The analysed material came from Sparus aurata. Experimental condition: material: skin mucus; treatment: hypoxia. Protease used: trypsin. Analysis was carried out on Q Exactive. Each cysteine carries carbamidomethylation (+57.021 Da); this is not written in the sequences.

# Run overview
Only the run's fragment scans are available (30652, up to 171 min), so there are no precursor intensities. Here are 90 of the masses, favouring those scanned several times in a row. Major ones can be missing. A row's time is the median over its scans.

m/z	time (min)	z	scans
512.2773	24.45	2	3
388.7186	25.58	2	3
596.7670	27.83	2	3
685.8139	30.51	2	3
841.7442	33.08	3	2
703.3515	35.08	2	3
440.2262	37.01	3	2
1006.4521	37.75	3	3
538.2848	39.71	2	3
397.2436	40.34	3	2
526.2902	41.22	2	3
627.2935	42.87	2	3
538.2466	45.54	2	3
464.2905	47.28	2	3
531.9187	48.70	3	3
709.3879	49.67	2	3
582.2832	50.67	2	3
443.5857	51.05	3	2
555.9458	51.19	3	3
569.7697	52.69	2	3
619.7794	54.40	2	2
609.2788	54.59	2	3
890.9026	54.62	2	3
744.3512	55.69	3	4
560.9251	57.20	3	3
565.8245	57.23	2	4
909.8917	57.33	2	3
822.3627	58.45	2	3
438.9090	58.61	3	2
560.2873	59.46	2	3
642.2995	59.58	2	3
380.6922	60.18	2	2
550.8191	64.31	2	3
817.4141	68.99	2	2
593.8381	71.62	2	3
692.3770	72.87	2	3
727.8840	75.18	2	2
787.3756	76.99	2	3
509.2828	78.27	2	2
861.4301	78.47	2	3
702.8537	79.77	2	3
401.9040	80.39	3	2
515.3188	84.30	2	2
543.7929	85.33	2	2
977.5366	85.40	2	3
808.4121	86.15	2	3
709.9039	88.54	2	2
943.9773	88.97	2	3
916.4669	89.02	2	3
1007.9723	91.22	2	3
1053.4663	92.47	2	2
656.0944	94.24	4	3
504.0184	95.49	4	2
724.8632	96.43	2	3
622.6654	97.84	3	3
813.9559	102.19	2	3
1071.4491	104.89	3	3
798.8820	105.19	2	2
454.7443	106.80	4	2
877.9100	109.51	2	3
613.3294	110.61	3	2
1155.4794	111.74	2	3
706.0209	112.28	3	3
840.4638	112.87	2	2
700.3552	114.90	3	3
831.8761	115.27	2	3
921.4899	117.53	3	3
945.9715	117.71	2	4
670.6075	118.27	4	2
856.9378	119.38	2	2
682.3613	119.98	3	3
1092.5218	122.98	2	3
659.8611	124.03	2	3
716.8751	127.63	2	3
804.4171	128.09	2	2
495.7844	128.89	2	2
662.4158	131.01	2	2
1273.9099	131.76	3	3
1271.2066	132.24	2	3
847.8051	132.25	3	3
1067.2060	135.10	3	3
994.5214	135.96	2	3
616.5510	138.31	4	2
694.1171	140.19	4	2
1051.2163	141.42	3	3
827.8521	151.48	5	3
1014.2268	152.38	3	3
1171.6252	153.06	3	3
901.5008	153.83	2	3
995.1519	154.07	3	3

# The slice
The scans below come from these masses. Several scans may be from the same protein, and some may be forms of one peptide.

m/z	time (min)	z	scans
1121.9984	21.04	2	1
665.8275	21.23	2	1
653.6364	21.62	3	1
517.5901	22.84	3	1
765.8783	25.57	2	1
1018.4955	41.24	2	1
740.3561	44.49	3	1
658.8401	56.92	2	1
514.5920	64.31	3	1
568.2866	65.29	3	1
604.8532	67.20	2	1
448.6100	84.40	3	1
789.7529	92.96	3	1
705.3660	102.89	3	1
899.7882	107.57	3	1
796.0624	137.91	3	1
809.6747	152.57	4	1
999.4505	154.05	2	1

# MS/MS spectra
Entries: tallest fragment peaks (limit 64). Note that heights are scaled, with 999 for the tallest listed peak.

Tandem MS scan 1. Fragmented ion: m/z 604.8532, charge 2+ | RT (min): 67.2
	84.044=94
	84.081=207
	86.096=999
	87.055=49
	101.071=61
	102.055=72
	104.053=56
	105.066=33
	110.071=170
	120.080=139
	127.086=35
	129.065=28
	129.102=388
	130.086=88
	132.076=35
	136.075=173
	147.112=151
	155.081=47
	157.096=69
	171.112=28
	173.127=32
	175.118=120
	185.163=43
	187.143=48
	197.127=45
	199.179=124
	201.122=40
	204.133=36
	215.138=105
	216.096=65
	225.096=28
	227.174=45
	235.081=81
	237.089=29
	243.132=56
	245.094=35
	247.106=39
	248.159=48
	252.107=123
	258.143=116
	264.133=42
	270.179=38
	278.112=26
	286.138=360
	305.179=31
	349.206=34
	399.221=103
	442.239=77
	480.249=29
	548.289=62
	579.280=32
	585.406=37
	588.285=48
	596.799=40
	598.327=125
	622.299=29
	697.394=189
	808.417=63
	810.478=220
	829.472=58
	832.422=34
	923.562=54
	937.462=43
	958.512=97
Proposed sequence: DGLIIVGVHSAK
Confidence: 99%
Protein: NHL repeat-containing protein 2 (NHLRC2, A0A671X1Z6)
Matched peaks: immonium L/I (86.096) | y1-H2O+ (129.102) | b3+ (286.138) | y8+ (810.478) | immonium K-NH3 (84.081) | y7+ (697.394) | immonium H (110.071) | y1+ (147.112) | y6+ (598.327) | int. LI-CO (199.179) | a3+ (258.143) | b4+ (399.221) | y1-NH3+ (130.086) | y4+ (442.239) | int. VG (157.096) | y9+ (923.562) | int. LI (227.174) | y2-NH3+ (201.122) | int. IVG (270.179) | y3+ (305.179) | int. GL (171.112) | int. HS (225.096)

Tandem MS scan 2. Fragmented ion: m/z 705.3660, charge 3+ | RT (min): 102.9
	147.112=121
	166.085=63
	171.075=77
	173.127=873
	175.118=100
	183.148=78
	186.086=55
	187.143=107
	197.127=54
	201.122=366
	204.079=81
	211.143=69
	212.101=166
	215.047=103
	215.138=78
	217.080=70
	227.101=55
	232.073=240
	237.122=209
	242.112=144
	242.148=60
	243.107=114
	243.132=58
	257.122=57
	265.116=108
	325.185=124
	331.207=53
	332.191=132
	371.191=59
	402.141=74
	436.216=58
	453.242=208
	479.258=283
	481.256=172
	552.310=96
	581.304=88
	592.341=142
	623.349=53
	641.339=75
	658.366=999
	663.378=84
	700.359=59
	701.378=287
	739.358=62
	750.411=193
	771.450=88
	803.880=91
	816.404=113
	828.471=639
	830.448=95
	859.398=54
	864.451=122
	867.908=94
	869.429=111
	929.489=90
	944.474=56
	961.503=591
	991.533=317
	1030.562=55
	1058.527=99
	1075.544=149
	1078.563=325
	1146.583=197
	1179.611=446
Proposed sequence: TVSEPLNQVANPNSAIFGGAK
Confidence: 99%
Protein: Eukaryotic translation initiation factor 4H (EIF4H, A0A671TVN6)
Matched peaks: a2+ (173.127) | y10+ (961.503) | b2+ (201.122) | y5+ (479.258) | int. PLNQ (453.242) | y12+ (1146.583) | y8+ (750.411) | y10++ (481.256) | y11+ (1075.544) | y6+ (592.341) | y4+ (332.191) | int. PLN (325.185) | y9+ (864.451) | y1+ (147.112) | b8+ (869.429) | y11-NH3+ (1058.527) | int. PLNQV (552.310) | y7+ (663.378) | y10-NH3+ (944.474) | int. GGA (186.086) | int. PLNQVA (623.349)

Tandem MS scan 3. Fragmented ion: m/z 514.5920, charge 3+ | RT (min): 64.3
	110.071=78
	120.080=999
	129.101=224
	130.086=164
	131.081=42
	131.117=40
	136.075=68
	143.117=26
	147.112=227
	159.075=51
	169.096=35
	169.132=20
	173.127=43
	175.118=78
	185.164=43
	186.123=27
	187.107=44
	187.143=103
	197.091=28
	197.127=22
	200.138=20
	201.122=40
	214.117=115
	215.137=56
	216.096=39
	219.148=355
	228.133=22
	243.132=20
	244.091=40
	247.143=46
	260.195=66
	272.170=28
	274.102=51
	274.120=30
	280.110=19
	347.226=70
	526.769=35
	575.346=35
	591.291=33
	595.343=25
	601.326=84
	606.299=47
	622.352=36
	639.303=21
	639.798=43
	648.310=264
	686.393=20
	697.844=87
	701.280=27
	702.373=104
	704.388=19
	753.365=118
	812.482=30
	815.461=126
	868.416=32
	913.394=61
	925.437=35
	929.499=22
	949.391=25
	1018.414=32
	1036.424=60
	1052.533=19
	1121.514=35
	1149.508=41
Proposed sequence: FVNEADRDTFSLK
Confidence: 99%
Protein: Heat shock protein 4a (HSPA4, A0A671TS23)
Matched peaks: immonium F (120.080) | a2+ (219.148) | y11++ (648.310) | y1+ (147.112) | y1-H2O+ (129.101) | y1-NH3+ (130.086) | int. VN (214.117) | y12++ (697.844) | y3+ (347.226) | y2+ (260.195) | b2+ (247.143) | y11-NH3++ (639.798) | int. SL-CO (173.127) | int. SL (201.122) | int. NE (244.091) | int. NE-CO (216.096) | y9++ (526.769) | y10++ (591.291) | int. VN-CO (186.123) | y5+ (595.343) | y11-H2O++ (639.303) | y9+ (1052.533)

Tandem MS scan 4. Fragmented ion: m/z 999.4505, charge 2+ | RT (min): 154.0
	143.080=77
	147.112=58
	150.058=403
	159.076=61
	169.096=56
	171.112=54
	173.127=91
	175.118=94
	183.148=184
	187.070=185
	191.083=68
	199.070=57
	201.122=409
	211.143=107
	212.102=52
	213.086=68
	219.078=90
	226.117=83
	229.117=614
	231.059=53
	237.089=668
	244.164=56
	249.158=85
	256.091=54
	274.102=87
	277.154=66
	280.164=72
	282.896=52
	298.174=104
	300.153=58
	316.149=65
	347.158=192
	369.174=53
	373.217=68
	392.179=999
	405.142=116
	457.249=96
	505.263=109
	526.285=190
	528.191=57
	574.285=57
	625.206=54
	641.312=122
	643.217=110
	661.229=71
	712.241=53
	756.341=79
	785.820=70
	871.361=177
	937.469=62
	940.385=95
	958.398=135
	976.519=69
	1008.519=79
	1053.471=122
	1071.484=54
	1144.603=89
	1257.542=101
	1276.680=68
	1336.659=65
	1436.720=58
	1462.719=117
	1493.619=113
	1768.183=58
Proposed sequence: DLYLPLSLDDDDSLGESM
Confidence: 90%
Protein: Doublecortin domain-containing protein (dcx, A0A671YP67)
Matched peaks: b3+ (392.179) | y2+ (237.089) | b2+ (229.117) | a2+ (201.122) | y1+ (150.058) | int. PLSLD (526.285) | int. GE (187.070) | int. LP-CO (183.148) | int. PLSLDD (641.312) | y4-H2O+ (405.142) | y14+ (1493.619) | b4+ (505.263) | int. LP (211.143) | int. PLS (298.174) | y2-H2O+ (219.078) | int. GES (274.102) | int. LY-CO (249.158) | int. PLS-H2O (280.164) | int. LY (277.154) | int. SLD (316.149) | int. GE-CO (159.076) | int. LGE (300.153) | int. LG (171.112) | int. GES-H2O (256.091) | int. DD (231.059)

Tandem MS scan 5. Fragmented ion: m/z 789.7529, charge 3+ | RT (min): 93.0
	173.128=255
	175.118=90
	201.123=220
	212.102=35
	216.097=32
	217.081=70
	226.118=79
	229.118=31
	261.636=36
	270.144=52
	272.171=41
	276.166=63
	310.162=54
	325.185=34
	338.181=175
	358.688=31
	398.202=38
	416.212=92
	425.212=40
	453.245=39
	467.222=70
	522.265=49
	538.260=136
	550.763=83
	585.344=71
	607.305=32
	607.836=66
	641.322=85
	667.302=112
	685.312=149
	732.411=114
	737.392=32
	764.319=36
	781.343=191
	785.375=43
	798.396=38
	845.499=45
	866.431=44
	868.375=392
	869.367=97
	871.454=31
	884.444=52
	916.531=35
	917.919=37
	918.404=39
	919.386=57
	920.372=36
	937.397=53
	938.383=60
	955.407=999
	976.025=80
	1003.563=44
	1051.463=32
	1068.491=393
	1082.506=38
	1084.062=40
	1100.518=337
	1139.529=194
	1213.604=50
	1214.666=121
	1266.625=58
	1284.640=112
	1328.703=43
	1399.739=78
Compared with scan 2, the neutral mass is about 253.16 Da heavier. Recurring here: that scan's b2+. Shifted by that mass: that scan's y4+ to 585.344 (y6+ here), y5+ to 732.411 (y7+ here), y6+ to 845.499 (y8+ here), y7+ to 916.531 (y9+ here), y8+ to 1003.563 (y10+ here).
Proposed sequence: TVSEPLNQVANPNSAIFGGAKPR
Confidence: 99%
Protein: Eukaryotic translation initiation factor 4H (EIF4H, A0A671TVN6)
Matched peaks: a2+ (173.128) | b2+ (201.123) | y12+ (1214.666) | y7+ (732.411) | y1+ (175.118) | y19++ (976.025) | y14+ (1399.739) | y6+ (585.344) | y12++ (607.836) | b3-H2O+ (270.144) | y8+ (845.499) | y10+ (1003.563) | y13+ (1328.703) | y2+ (272.171) | y21++ (1084.062) | int. PLNQ (453.245) | y9+ (916.531) | int. PLN (325.185)

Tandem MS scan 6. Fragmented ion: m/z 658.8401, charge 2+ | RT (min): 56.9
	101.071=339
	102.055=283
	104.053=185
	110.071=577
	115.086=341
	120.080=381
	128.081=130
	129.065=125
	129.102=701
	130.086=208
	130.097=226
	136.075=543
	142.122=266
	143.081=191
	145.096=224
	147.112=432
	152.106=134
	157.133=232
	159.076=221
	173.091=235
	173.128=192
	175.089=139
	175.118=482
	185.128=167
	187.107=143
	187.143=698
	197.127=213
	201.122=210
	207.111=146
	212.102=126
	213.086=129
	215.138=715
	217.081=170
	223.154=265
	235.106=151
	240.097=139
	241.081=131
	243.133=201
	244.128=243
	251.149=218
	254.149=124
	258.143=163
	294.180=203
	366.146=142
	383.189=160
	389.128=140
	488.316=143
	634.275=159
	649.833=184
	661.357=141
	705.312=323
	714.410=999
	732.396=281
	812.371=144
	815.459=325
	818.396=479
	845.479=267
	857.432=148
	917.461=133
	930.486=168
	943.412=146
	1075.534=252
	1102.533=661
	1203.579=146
Proposed sequence: LTGDDTPEVLTR
Confidence: 99%
Protein: GPALPP motifs-containing protein 1 (GPALPP1, A0A671XUU6)
Matched peaks: y6+ (714.410) | b2+ (215.138) | a2+ (187.143) | y10+ (1102.533) | y1+ (175.118) | y7+ (815.459) | immonium E (102.055) | b2-H2O+ (197.127) | prec-H2O++ (649.833) | y8+ (930.486) | y11+ (1203.579) | y4+ (488.316) | int. TGDD (389.128) | b3-H2O+ (254.149)

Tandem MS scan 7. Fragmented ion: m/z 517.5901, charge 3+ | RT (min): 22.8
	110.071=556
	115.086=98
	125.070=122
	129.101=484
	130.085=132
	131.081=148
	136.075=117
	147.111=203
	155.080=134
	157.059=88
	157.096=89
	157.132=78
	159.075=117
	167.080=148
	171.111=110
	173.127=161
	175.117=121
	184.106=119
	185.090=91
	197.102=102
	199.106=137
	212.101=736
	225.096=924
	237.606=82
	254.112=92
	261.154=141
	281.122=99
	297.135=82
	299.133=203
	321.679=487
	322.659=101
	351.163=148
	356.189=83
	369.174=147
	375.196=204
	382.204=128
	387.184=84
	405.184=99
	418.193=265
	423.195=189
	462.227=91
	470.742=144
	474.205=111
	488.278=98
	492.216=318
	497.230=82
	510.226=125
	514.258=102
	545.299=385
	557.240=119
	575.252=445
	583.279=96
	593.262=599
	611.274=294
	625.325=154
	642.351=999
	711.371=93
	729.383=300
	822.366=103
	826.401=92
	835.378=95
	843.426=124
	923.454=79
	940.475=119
Proposed sequence: HSPTSTPNSPGLNNK
Confidence: 99%
Protein: Doublecortin domain-containing protein (dcx, A0A671YP67)
Matched peaks: y6+ (642.351) | b2+ (225.096) | b4++ (212.101) | b6-H2O+ (593.262) | immonium H (110.071) | y6++ (321.679) | y1-H2O+ (129.101) | y5+ (545.299) | b5-H2O+ (492.216) | y7+ (729.383) | b6+ (611.274) | y3+ (375.196) | int. PNS (299.133) | y1+ (147.111) | b4+ (423.195) | y6-NH3+ (625.325) | y2++ (131.081) | int. SP-H2O (167.080) | y9++ (470.742) | y2+ (261.154) | int. PT (199.106) | int. PG (155.080) | y1-NH3+ (130.085) | int. PGLN (382.204) | b5+ (510.226) | y8+ (843.426) | y9+ (940.475) | int. GL (171.111) | b8+ (822.366) | a2+ (197.102) | int. PNS-H2O (281.122) | b4-H2O+ (405.184) | y4+ (488.278) | a6+ (583.279) | y7-H2O+ (711.371) | y8-NH3+ (826.401) | y9-NH3++ (462.227) | int. SP (185.090) | int. SP-CO (157.096) | int. PTST (387.184) | y7-H2O++ (356.189) | b6-H2O++ (297.135) | y9-NH3+ (923.454)

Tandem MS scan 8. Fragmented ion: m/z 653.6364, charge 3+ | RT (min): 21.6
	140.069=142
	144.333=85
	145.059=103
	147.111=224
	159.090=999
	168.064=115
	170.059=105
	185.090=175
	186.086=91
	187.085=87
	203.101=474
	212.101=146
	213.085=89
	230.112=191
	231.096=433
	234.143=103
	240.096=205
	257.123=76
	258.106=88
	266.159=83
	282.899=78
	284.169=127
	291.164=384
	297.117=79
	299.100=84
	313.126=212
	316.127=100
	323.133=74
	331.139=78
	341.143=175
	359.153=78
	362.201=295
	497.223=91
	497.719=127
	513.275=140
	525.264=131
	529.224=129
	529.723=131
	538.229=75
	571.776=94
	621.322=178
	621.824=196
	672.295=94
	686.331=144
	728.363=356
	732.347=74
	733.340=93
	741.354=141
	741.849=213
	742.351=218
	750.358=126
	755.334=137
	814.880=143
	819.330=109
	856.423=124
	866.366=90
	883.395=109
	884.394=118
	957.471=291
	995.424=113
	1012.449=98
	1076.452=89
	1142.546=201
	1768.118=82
Proposed sequence: GSWEQTQGQTQSQTQHK
Confidence: 99%
Protein: Ubiquitin associated protein 2-like (UBAP2L, A0A671VQJ6)
Matched peaks: immonium W (159.090) | y6+ (728.363) | y8+ (957.471) | y1+ (147.111) | y13-NH3++ M+1 (742.351) | y13-NH3++ (741.849) | b3-H2O+ (313.126) | y10+ (1142.546) | y12++ (686.331) | y14++ (814.880) | y13-H2O++ (741.354) | y4+ (513.275) | y2+ (284.169) | y13++ (750.358) | y7+ (856.423) | b2+ (145.059) | y10++ (571.776) | y2-H2O+ (266.159) | b3+ (331.139)
Likely interfering peptide: TEQQM[Oxidation]M[Oxidation]YAGSK/2 at m/z 653.28, with b2+ (231.096) | y2+ (234.143) | y3+ (291.164) | b3+ (359.153) | y4+ (362.201) | y5+ (525.264) | y6+ (672.295) | y7+ (819.330)

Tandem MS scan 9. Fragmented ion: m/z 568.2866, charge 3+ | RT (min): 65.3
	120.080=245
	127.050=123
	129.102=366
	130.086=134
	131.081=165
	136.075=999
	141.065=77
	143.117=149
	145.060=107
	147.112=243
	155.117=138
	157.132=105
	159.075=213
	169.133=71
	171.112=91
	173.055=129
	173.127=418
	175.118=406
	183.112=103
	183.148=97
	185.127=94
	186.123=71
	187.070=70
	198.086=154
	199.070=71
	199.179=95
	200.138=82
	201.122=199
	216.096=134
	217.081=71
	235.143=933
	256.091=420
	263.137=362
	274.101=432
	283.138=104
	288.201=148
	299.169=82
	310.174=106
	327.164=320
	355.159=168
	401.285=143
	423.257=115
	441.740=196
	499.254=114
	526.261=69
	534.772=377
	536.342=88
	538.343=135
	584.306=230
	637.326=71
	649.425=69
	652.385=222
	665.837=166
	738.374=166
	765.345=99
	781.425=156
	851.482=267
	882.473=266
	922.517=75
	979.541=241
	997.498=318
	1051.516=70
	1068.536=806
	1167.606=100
Proposed sequence: GDTVYVADTENHLIR
Confidence: 99%
Protein: NHL repeat-containing protein 2 (NHLRC2, A0A671X1Z6)
Matched peaks: immonium Y (136.075) | int. VY-CO (235.143) | y9+ (1068.536) | b3+ (274.101) | b3-H2O+ (256.091) | int. TV-CO (173.127) | y1+ (175.118) | y9++ (534.772) | int. VY (263.137) | y8+ (997.498) | y7+ (882.473) | y10++ (584.306) | y5+ (652.385) | int. AD-CO (159.075) | int. TV (201.122) | y7++ (441.740) | b4-H2O+ (355.159) | y11++ (665.837) | y6+ (781.425) | int. VA-CO (143.117) | y2+ (288.201) | y3+ (401.285) | y4+ (538.343) | b2+ (173.055) | y8++ (499.254) | a2+ (145.060) | int. TV-H2O (183.112) | y10+ (1167.606) | int. VA (171.112) | int. DT (217.081) | int. DT-H2O (199.070) | int. AD (187.070) | y9-NH3+ (1051.516) | y9-NH3++ (526.261)

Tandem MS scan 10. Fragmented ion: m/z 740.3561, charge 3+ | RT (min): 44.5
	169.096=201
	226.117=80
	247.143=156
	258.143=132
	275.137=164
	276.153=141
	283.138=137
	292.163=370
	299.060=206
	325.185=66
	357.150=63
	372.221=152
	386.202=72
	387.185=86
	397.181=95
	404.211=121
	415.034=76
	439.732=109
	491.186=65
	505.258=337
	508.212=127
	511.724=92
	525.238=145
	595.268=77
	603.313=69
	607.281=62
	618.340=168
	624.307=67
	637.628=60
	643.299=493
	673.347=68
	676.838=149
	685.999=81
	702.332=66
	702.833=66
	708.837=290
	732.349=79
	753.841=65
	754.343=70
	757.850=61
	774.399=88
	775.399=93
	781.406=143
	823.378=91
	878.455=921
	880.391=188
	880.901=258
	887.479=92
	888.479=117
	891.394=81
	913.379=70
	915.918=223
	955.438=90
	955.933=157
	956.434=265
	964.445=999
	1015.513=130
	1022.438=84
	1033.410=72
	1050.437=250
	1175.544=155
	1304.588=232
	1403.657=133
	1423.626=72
Proposed sequence: YKPANNQVECHPYLTQEK
Confidence: 99%
Protein: aldose reductase (AKR1B1, A0A671YFB2)
Matched peaks: y16++ (964.445) | y7+ (878.455) | y16+++ (643.299) | b2+ (292.163) | y4+ (505.258) | y16-NH3++ M+1 (956.434) | y10+ (1304.588) | y15++ (915.918) | int. PA (169.096) | y5+ (618.340) | b2-NH3+ (275.137) | y16-NH3++ (955.933) | y9+ (1175.544) | int. PANNQ (525.238) | y6+ (781.406) | y2+ (276.153) | int. PAN (283.138) | y11+ (1403.657) | y2-H2O+ (258.143) | y8+ (1015.513) | y3+ (404.211) | y7++ (439.732) | int. PANN (397.181) | y13++ (823.378) | y16-H2O++ (955.438) | y3-NH3+ (387.185) | y17+++ (685.999) | int. PYLTQE (732.349) | y3-H2O+ (386.202) | int. PYLTQ (603.313) | int. PANNQV (624.307) | y11++ (702.332) | y11++ M+1 (702.833) | int. NNQ (357.150) | y12-NH3++ (757.850)

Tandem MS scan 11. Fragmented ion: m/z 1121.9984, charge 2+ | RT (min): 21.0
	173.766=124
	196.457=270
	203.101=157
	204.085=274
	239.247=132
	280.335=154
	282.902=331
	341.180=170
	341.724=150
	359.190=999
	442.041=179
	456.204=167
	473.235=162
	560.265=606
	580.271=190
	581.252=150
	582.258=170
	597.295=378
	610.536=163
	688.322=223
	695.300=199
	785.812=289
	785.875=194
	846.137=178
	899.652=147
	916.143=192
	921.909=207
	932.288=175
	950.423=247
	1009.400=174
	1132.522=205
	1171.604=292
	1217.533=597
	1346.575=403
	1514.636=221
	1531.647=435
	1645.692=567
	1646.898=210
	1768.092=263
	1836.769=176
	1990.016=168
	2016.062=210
Proposed sequence: TENGPVNGQEGTENQQSNPDK
Confidence: 90%
Protein: Heat shock protein 4a (HSPA4, A0A671TS23)
Matched peaks: y3+ (359.190) | y5+ (560.265) | y11+ (1217.533) | y15+ (1645.692) | y14+ (1531.647) | y12+ (1346.575) | y6+ (688.322) | y14-NH3+ (1514.636) | b7-NH3+ (695.300) | b6-H2O+ (580.271) | y3-H2O+ (341.180) | y4-NH3+ (456.204) | y4+ (473.235) | a2+ (203.101) | b6-NH3+ (581.252)

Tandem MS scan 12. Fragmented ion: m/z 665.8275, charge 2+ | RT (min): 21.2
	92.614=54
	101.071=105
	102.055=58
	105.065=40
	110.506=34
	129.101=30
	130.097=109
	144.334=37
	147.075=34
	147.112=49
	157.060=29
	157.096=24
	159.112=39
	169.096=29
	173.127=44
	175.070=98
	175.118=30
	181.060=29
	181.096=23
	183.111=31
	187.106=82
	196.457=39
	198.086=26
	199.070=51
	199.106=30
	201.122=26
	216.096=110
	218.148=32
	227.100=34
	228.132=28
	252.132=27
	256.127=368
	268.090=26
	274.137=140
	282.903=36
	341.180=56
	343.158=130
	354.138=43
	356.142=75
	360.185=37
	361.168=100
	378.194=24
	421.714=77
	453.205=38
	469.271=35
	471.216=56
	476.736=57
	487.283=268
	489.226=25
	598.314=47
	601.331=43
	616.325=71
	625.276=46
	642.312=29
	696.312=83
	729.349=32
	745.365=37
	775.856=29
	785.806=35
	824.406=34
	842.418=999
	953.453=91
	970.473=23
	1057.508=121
Proposed sequence: SSVSQPEEPTAAK
Confidence: 99%
Protein: Oxidation resistance protein 1 (OXR1, A0A671VIS8)
Matched peaks: y8+ (842.418) | b3-H2O+ (256.127) | y5+ (487.283) | b3+ (274.137) | b4-H2O+ (343.158) | y10+ (1057.508) | int. SQ (216.096) | immonium Q (101.071) | b4+ (361.168) | b2+ (175.070) | y9-NH3+ (953.453) | int. SV (187.106) | y8++ (421.714) | int. PEE (356.142) | y6+ (616.325) | immonium E (102.055) | y9-H2O++ (476.736) | int. PTAA (341.180) | b5-H2O+ (471.216) | y1+ (147.112) | y6-H2O+ (598.314) | int. PEEPTA (625.276) | int. SV-CO (159.112) | y7+ (745.365) | y5-H2O+ (469.271) | int. PE (227.100) | y8-H2O+ (824.406) | a2+ (147.075) | y2+ (218.148) | y1-H2O+ (129.101) | int. PT (199.106) | b2-H2O+ (157.060) | int. SV-H2O (169.096) | y2-NH3+ (201.122) | int. SQ-H2O (198.086) | b5+ (489.226) | int. PT-H2O (181.096) | y9+ (970.473)

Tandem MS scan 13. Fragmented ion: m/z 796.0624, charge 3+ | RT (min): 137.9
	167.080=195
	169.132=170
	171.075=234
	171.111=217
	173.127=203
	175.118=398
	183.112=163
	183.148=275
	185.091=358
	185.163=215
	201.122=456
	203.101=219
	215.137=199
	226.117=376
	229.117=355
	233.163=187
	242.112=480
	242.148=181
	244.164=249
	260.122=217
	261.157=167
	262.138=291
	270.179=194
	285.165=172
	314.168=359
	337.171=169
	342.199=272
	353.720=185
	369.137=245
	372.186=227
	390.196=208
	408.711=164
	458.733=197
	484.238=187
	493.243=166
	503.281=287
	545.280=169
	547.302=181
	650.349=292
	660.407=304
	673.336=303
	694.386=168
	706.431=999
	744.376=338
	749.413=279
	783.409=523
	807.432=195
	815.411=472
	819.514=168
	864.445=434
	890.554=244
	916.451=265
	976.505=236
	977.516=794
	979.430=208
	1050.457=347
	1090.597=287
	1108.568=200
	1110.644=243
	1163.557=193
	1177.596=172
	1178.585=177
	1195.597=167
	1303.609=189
Proposed sequence: RQPYQAATSTSSMLDVFLQDK
Confidence: 99%
Protein: Ubiquitin associated protein 2-like (UBAP2L, A0A671VQJ6)
Matched peaks: y8+ (977.516) | int. ATS-H2O (242.112) | b7+ (815.411) | y7+ (864.445) | b6+ (744.376) | b5+ (673.336) | y5+ (650.349) | y2+ (262.138) | y4+ (503.281) | y6+ (749.413) | b8+ (916.451) | y3-H2O+ (372.186) | int. ATS (260.122) | y3+ (390.196) | y9+ (1108.568) | b8++ (458.733) | y10-NH3+ (1178.585) | b2+ (285.165) | y10-H2O+ (1177.596) | b5++ (337.171) | b4+ (545.280) | y10+ (1195.597) | b9-H2O++ (493.243)

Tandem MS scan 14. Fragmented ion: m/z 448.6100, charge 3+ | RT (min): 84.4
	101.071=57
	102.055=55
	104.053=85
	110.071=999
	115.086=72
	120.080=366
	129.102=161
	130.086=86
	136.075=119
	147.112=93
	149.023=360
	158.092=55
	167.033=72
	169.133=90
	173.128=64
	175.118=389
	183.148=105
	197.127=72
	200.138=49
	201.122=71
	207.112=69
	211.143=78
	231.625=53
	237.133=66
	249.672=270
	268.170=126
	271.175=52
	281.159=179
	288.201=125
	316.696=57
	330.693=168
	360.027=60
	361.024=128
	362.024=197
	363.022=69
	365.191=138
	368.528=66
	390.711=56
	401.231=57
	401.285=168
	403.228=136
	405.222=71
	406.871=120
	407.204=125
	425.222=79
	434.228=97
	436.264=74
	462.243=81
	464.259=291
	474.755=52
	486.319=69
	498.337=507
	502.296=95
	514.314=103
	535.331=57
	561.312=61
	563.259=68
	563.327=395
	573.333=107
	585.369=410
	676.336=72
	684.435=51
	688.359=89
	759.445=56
Proposed sequence: GAVHVVPVSPILR
Confidence: 99%
Protein: Coagulation factor VIIi (F7, A0A671UHZ2)
Matched peaks: immonium H (110.071) | y4+ (498.337) | y5+ (585.369) | b6+ (563.327) | y1+ (175.118) | b5+ (464.259) | y4++ (249.672) | y3+ (401.285) | b7++ (330.693) | b4+ (365.191) | y2+ (288.201) | int. PI-CO (183.148) | int. VP-CO (169.133) | int. PI (211.143) | a5+ (436.264) | int. VP (197.127) | int. VH (237.133) | a2+ (101.071) | a6+ (535.331) | b8+ (759.445) | y1-NH3+ (158.092) | y2-NH3+ (271.175) | y6+ (684.435) | a3+ (200.138)

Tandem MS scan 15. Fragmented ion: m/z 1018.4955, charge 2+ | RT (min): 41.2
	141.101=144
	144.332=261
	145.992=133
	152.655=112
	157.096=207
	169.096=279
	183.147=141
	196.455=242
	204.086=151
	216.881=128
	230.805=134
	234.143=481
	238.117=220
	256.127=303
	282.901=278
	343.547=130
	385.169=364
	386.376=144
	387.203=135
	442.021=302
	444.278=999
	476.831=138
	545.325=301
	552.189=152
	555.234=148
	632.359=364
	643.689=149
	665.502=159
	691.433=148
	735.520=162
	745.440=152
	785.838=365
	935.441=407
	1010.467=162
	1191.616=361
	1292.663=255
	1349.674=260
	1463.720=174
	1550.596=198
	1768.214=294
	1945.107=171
Proposed sequence: SPAESTNGTGSSSQLSTPISK
Confidence: 99%
Protein: Doublecortin domain-containing protein (dcx, A0A671YP67)
Matched peaks: y4+ (444.278) | y2+ (234.143) | b4+ (385.169) | y6+ (632.359) | y12+ (1191.616) | b3+ (256.127) | y5+ (545.325) | int. PA (169.096) | y14+ (1349.674) | y13+ (1292.663) | b3-H2O+ (238.117) | a2+ (157.096) | y15+ (1463.720) | y7+ (745.440) | b6-H2O+ (555.234) | int. PA-CO (141.101)

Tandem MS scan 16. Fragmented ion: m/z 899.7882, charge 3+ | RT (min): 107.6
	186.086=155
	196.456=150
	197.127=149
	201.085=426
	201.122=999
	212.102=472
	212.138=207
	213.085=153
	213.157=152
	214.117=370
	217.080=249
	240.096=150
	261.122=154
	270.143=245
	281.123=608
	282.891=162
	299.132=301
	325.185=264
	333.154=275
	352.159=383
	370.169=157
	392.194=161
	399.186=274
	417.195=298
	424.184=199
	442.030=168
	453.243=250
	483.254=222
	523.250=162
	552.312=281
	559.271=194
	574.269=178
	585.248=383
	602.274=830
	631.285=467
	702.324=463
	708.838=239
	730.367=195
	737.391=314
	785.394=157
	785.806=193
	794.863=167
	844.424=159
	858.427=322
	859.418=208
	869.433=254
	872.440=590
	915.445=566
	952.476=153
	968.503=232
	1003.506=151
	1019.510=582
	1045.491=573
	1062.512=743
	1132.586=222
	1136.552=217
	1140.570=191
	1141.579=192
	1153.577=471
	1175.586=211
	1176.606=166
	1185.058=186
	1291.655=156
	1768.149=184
Proposed sequence: TVSEPLNQVANPNSAIFGGAKPR[Deamidated]EEA
Confidence: 40%
Protein: Eukaryotic translation initiation factor 4H (EIF4H, A0A671TVN6), if the peptide is right
Matched peaks: b2+ (201.122) | y5+ (602.274) | y10+ (1062.512) | int. PNS-H2O (281.123) | y10-NH3+ (1045.491) | y9+ (915.445) | int. NP (212.102) | b11+ (1153.577) | y2-H2O+ (201.085) | y5-NH3+ (585.248) | y8+ (858.427) | int. PNS (299.132) | b4+ (417.195) | int. PLNQV (552.312) | int. FGGA (333.154) | b4-H2O+ (399.186) | int. PLN (325.185) | b8+ (869.433) | int. PLNQ (453.243) | int. SE (217.080) | b3-H2O+ (270.143) | b9+ (968.503) | int. PNSAI (483.254) | b11-NH3+ (1136.552) | y11+ (1175.586) | y6+ (730.367) | y10-NH3++ (523.250) | int. PNSA (370.169) | int. AN (186.086)

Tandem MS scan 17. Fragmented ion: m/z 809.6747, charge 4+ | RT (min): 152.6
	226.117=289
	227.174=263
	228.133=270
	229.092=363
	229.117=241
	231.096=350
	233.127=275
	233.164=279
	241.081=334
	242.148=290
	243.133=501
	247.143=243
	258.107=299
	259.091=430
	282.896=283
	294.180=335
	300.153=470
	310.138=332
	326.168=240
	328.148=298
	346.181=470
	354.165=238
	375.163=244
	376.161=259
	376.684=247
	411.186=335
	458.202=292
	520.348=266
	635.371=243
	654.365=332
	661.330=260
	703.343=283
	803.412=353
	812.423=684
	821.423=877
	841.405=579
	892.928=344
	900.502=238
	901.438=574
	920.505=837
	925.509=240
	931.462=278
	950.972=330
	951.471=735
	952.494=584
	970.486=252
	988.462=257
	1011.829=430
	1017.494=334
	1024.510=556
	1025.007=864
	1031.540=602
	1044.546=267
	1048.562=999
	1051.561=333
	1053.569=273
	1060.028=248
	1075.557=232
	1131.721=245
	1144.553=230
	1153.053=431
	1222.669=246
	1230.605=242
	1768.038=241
Proposed sequence: ELPTEPPFTAFVGNLPYNTVQGDIDIIFK
Confidence: 90%
Protein: Eukaryotic translation initiation factor 4H (EIF4H, A0A671TVN6)
Matched peaks: y9+ (1048.562) | y8+ (920.505) | y9-NH3+ (1031.540) | b2+ (243.133) | y14-NH3++ (803.412) | y2+ (294.180) | y4+ (520.348) | y5+ (635.371) | b11+ (1230.605)

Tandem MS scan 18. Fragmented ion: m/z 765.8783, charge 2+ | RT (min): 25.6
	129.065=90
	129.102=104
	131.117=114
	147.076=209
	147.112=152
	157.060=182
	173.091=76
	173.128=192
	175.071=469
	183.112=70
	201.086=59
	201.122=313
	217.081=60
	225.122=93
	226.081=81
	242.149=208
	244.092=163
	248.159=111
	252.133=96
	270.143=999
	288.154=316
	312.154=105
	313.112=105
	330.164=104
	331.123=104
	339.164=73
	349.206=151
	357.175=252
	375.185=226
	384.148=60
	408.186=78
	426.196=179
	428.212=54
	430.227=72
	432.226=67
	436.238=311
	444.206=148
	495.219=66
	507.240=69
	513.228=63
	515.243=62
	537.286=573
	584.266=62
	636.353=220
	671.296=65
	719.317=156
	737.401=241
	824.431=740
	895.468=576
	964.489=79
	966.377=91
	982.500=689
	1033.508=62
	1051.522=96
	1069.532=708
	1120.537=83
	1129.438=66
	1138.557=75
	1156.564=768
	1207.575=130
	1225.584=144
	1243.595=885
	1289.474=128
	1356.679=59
Proposed sequence: no confident match

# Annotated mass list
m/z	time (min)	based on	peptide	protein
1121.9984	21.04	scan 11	TENGPVNGQEGTENQQSNPDK	HSPA4
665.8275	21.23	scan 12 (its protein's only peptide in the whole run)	SSVSQPEEPTAAK	OXR1 (rests on one peptide)
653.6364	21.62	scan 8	GSWEQTQGQTQSQTQHK	UBAP2L
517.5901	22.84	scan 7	HSPTSTPNSPGLNNK	dcx
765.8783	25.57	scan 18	not assigned	-
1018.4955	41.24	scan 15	SPAESTNGTGSSSQLSTPISK	dcx
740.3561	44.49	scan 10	YKPANNQVECHPYLTQEK	AKR1B1
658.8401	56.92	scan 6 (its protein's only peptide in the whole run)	LTGDDTPEVLTR	GPALPP1 (rests on one peptide)
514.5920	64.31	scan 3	FVNEADRDTFSLK	HSPA4
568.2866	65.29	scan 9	GDTVYVADTENHLIR	NHLRC2
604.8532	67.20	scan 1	DGLIIVGVHSAK	NHLRC2
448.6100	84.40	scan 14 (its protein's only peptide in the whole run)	GAVHVVPVSPILR	Coagulation factor VIIi (A0A671UHZ2) (rests on one peptide)
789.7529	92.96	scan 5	TVSEPLNQVANPNSAIFGGAKPR	EIF4H
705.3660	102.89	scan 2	TVSEPLNQVANPNSAIFGGAK	EIF4H
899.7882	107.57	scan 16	TVSEPLNQVANPNSAIFGGAKPR[Deamidated]EEA (only a guess)	EIF4H, if the peptide is right
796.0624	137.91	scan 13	RQPYQAATSTSSMLDVFLQDK	UBAP2L
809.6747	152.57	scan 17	ELPTEPPFTAFVGNLPYNTVQGDIDIIFK	EIF4H
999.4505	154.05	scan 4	DLYLPLSLDDDDSLGESM	dcx

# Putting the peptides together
- Scans 1 and 9: 2 peptides of NHL repeat-containing protein 2 (NHLRC2, A0A671X1Z6). These scans cover residues 106-117 and 283-297 of its 719 residues.
- Scans 2, 5 and 17: 3 peptides of Eukaryotic translation initiation factor 4H (EIF4H, A0A671TVN6). These scans cover residues 38-66 and 247-269 of its 272 residues. Scan 16 may belong here too.
- Scans 3 and 11: 2 peptides of Heat shock protein 4a (HSPA4, A0A671TS23). These scans cover residues 637-649 and 796-816 of its 837 residues.
- Scans 4, 7 and 15: 3 peptides of Doublecortin domain-containing protein (dcx, A0A671YP67). These scans cover residues 369-404 and 407-424 of its 424 residues.
- Scans 8 and 13: 2 peptides of Ubiquitin associated protein 2-like (UBAP2L, A0A671VQJ6). These scans cover residues 12-28 and 444-464 of its 1167 residues.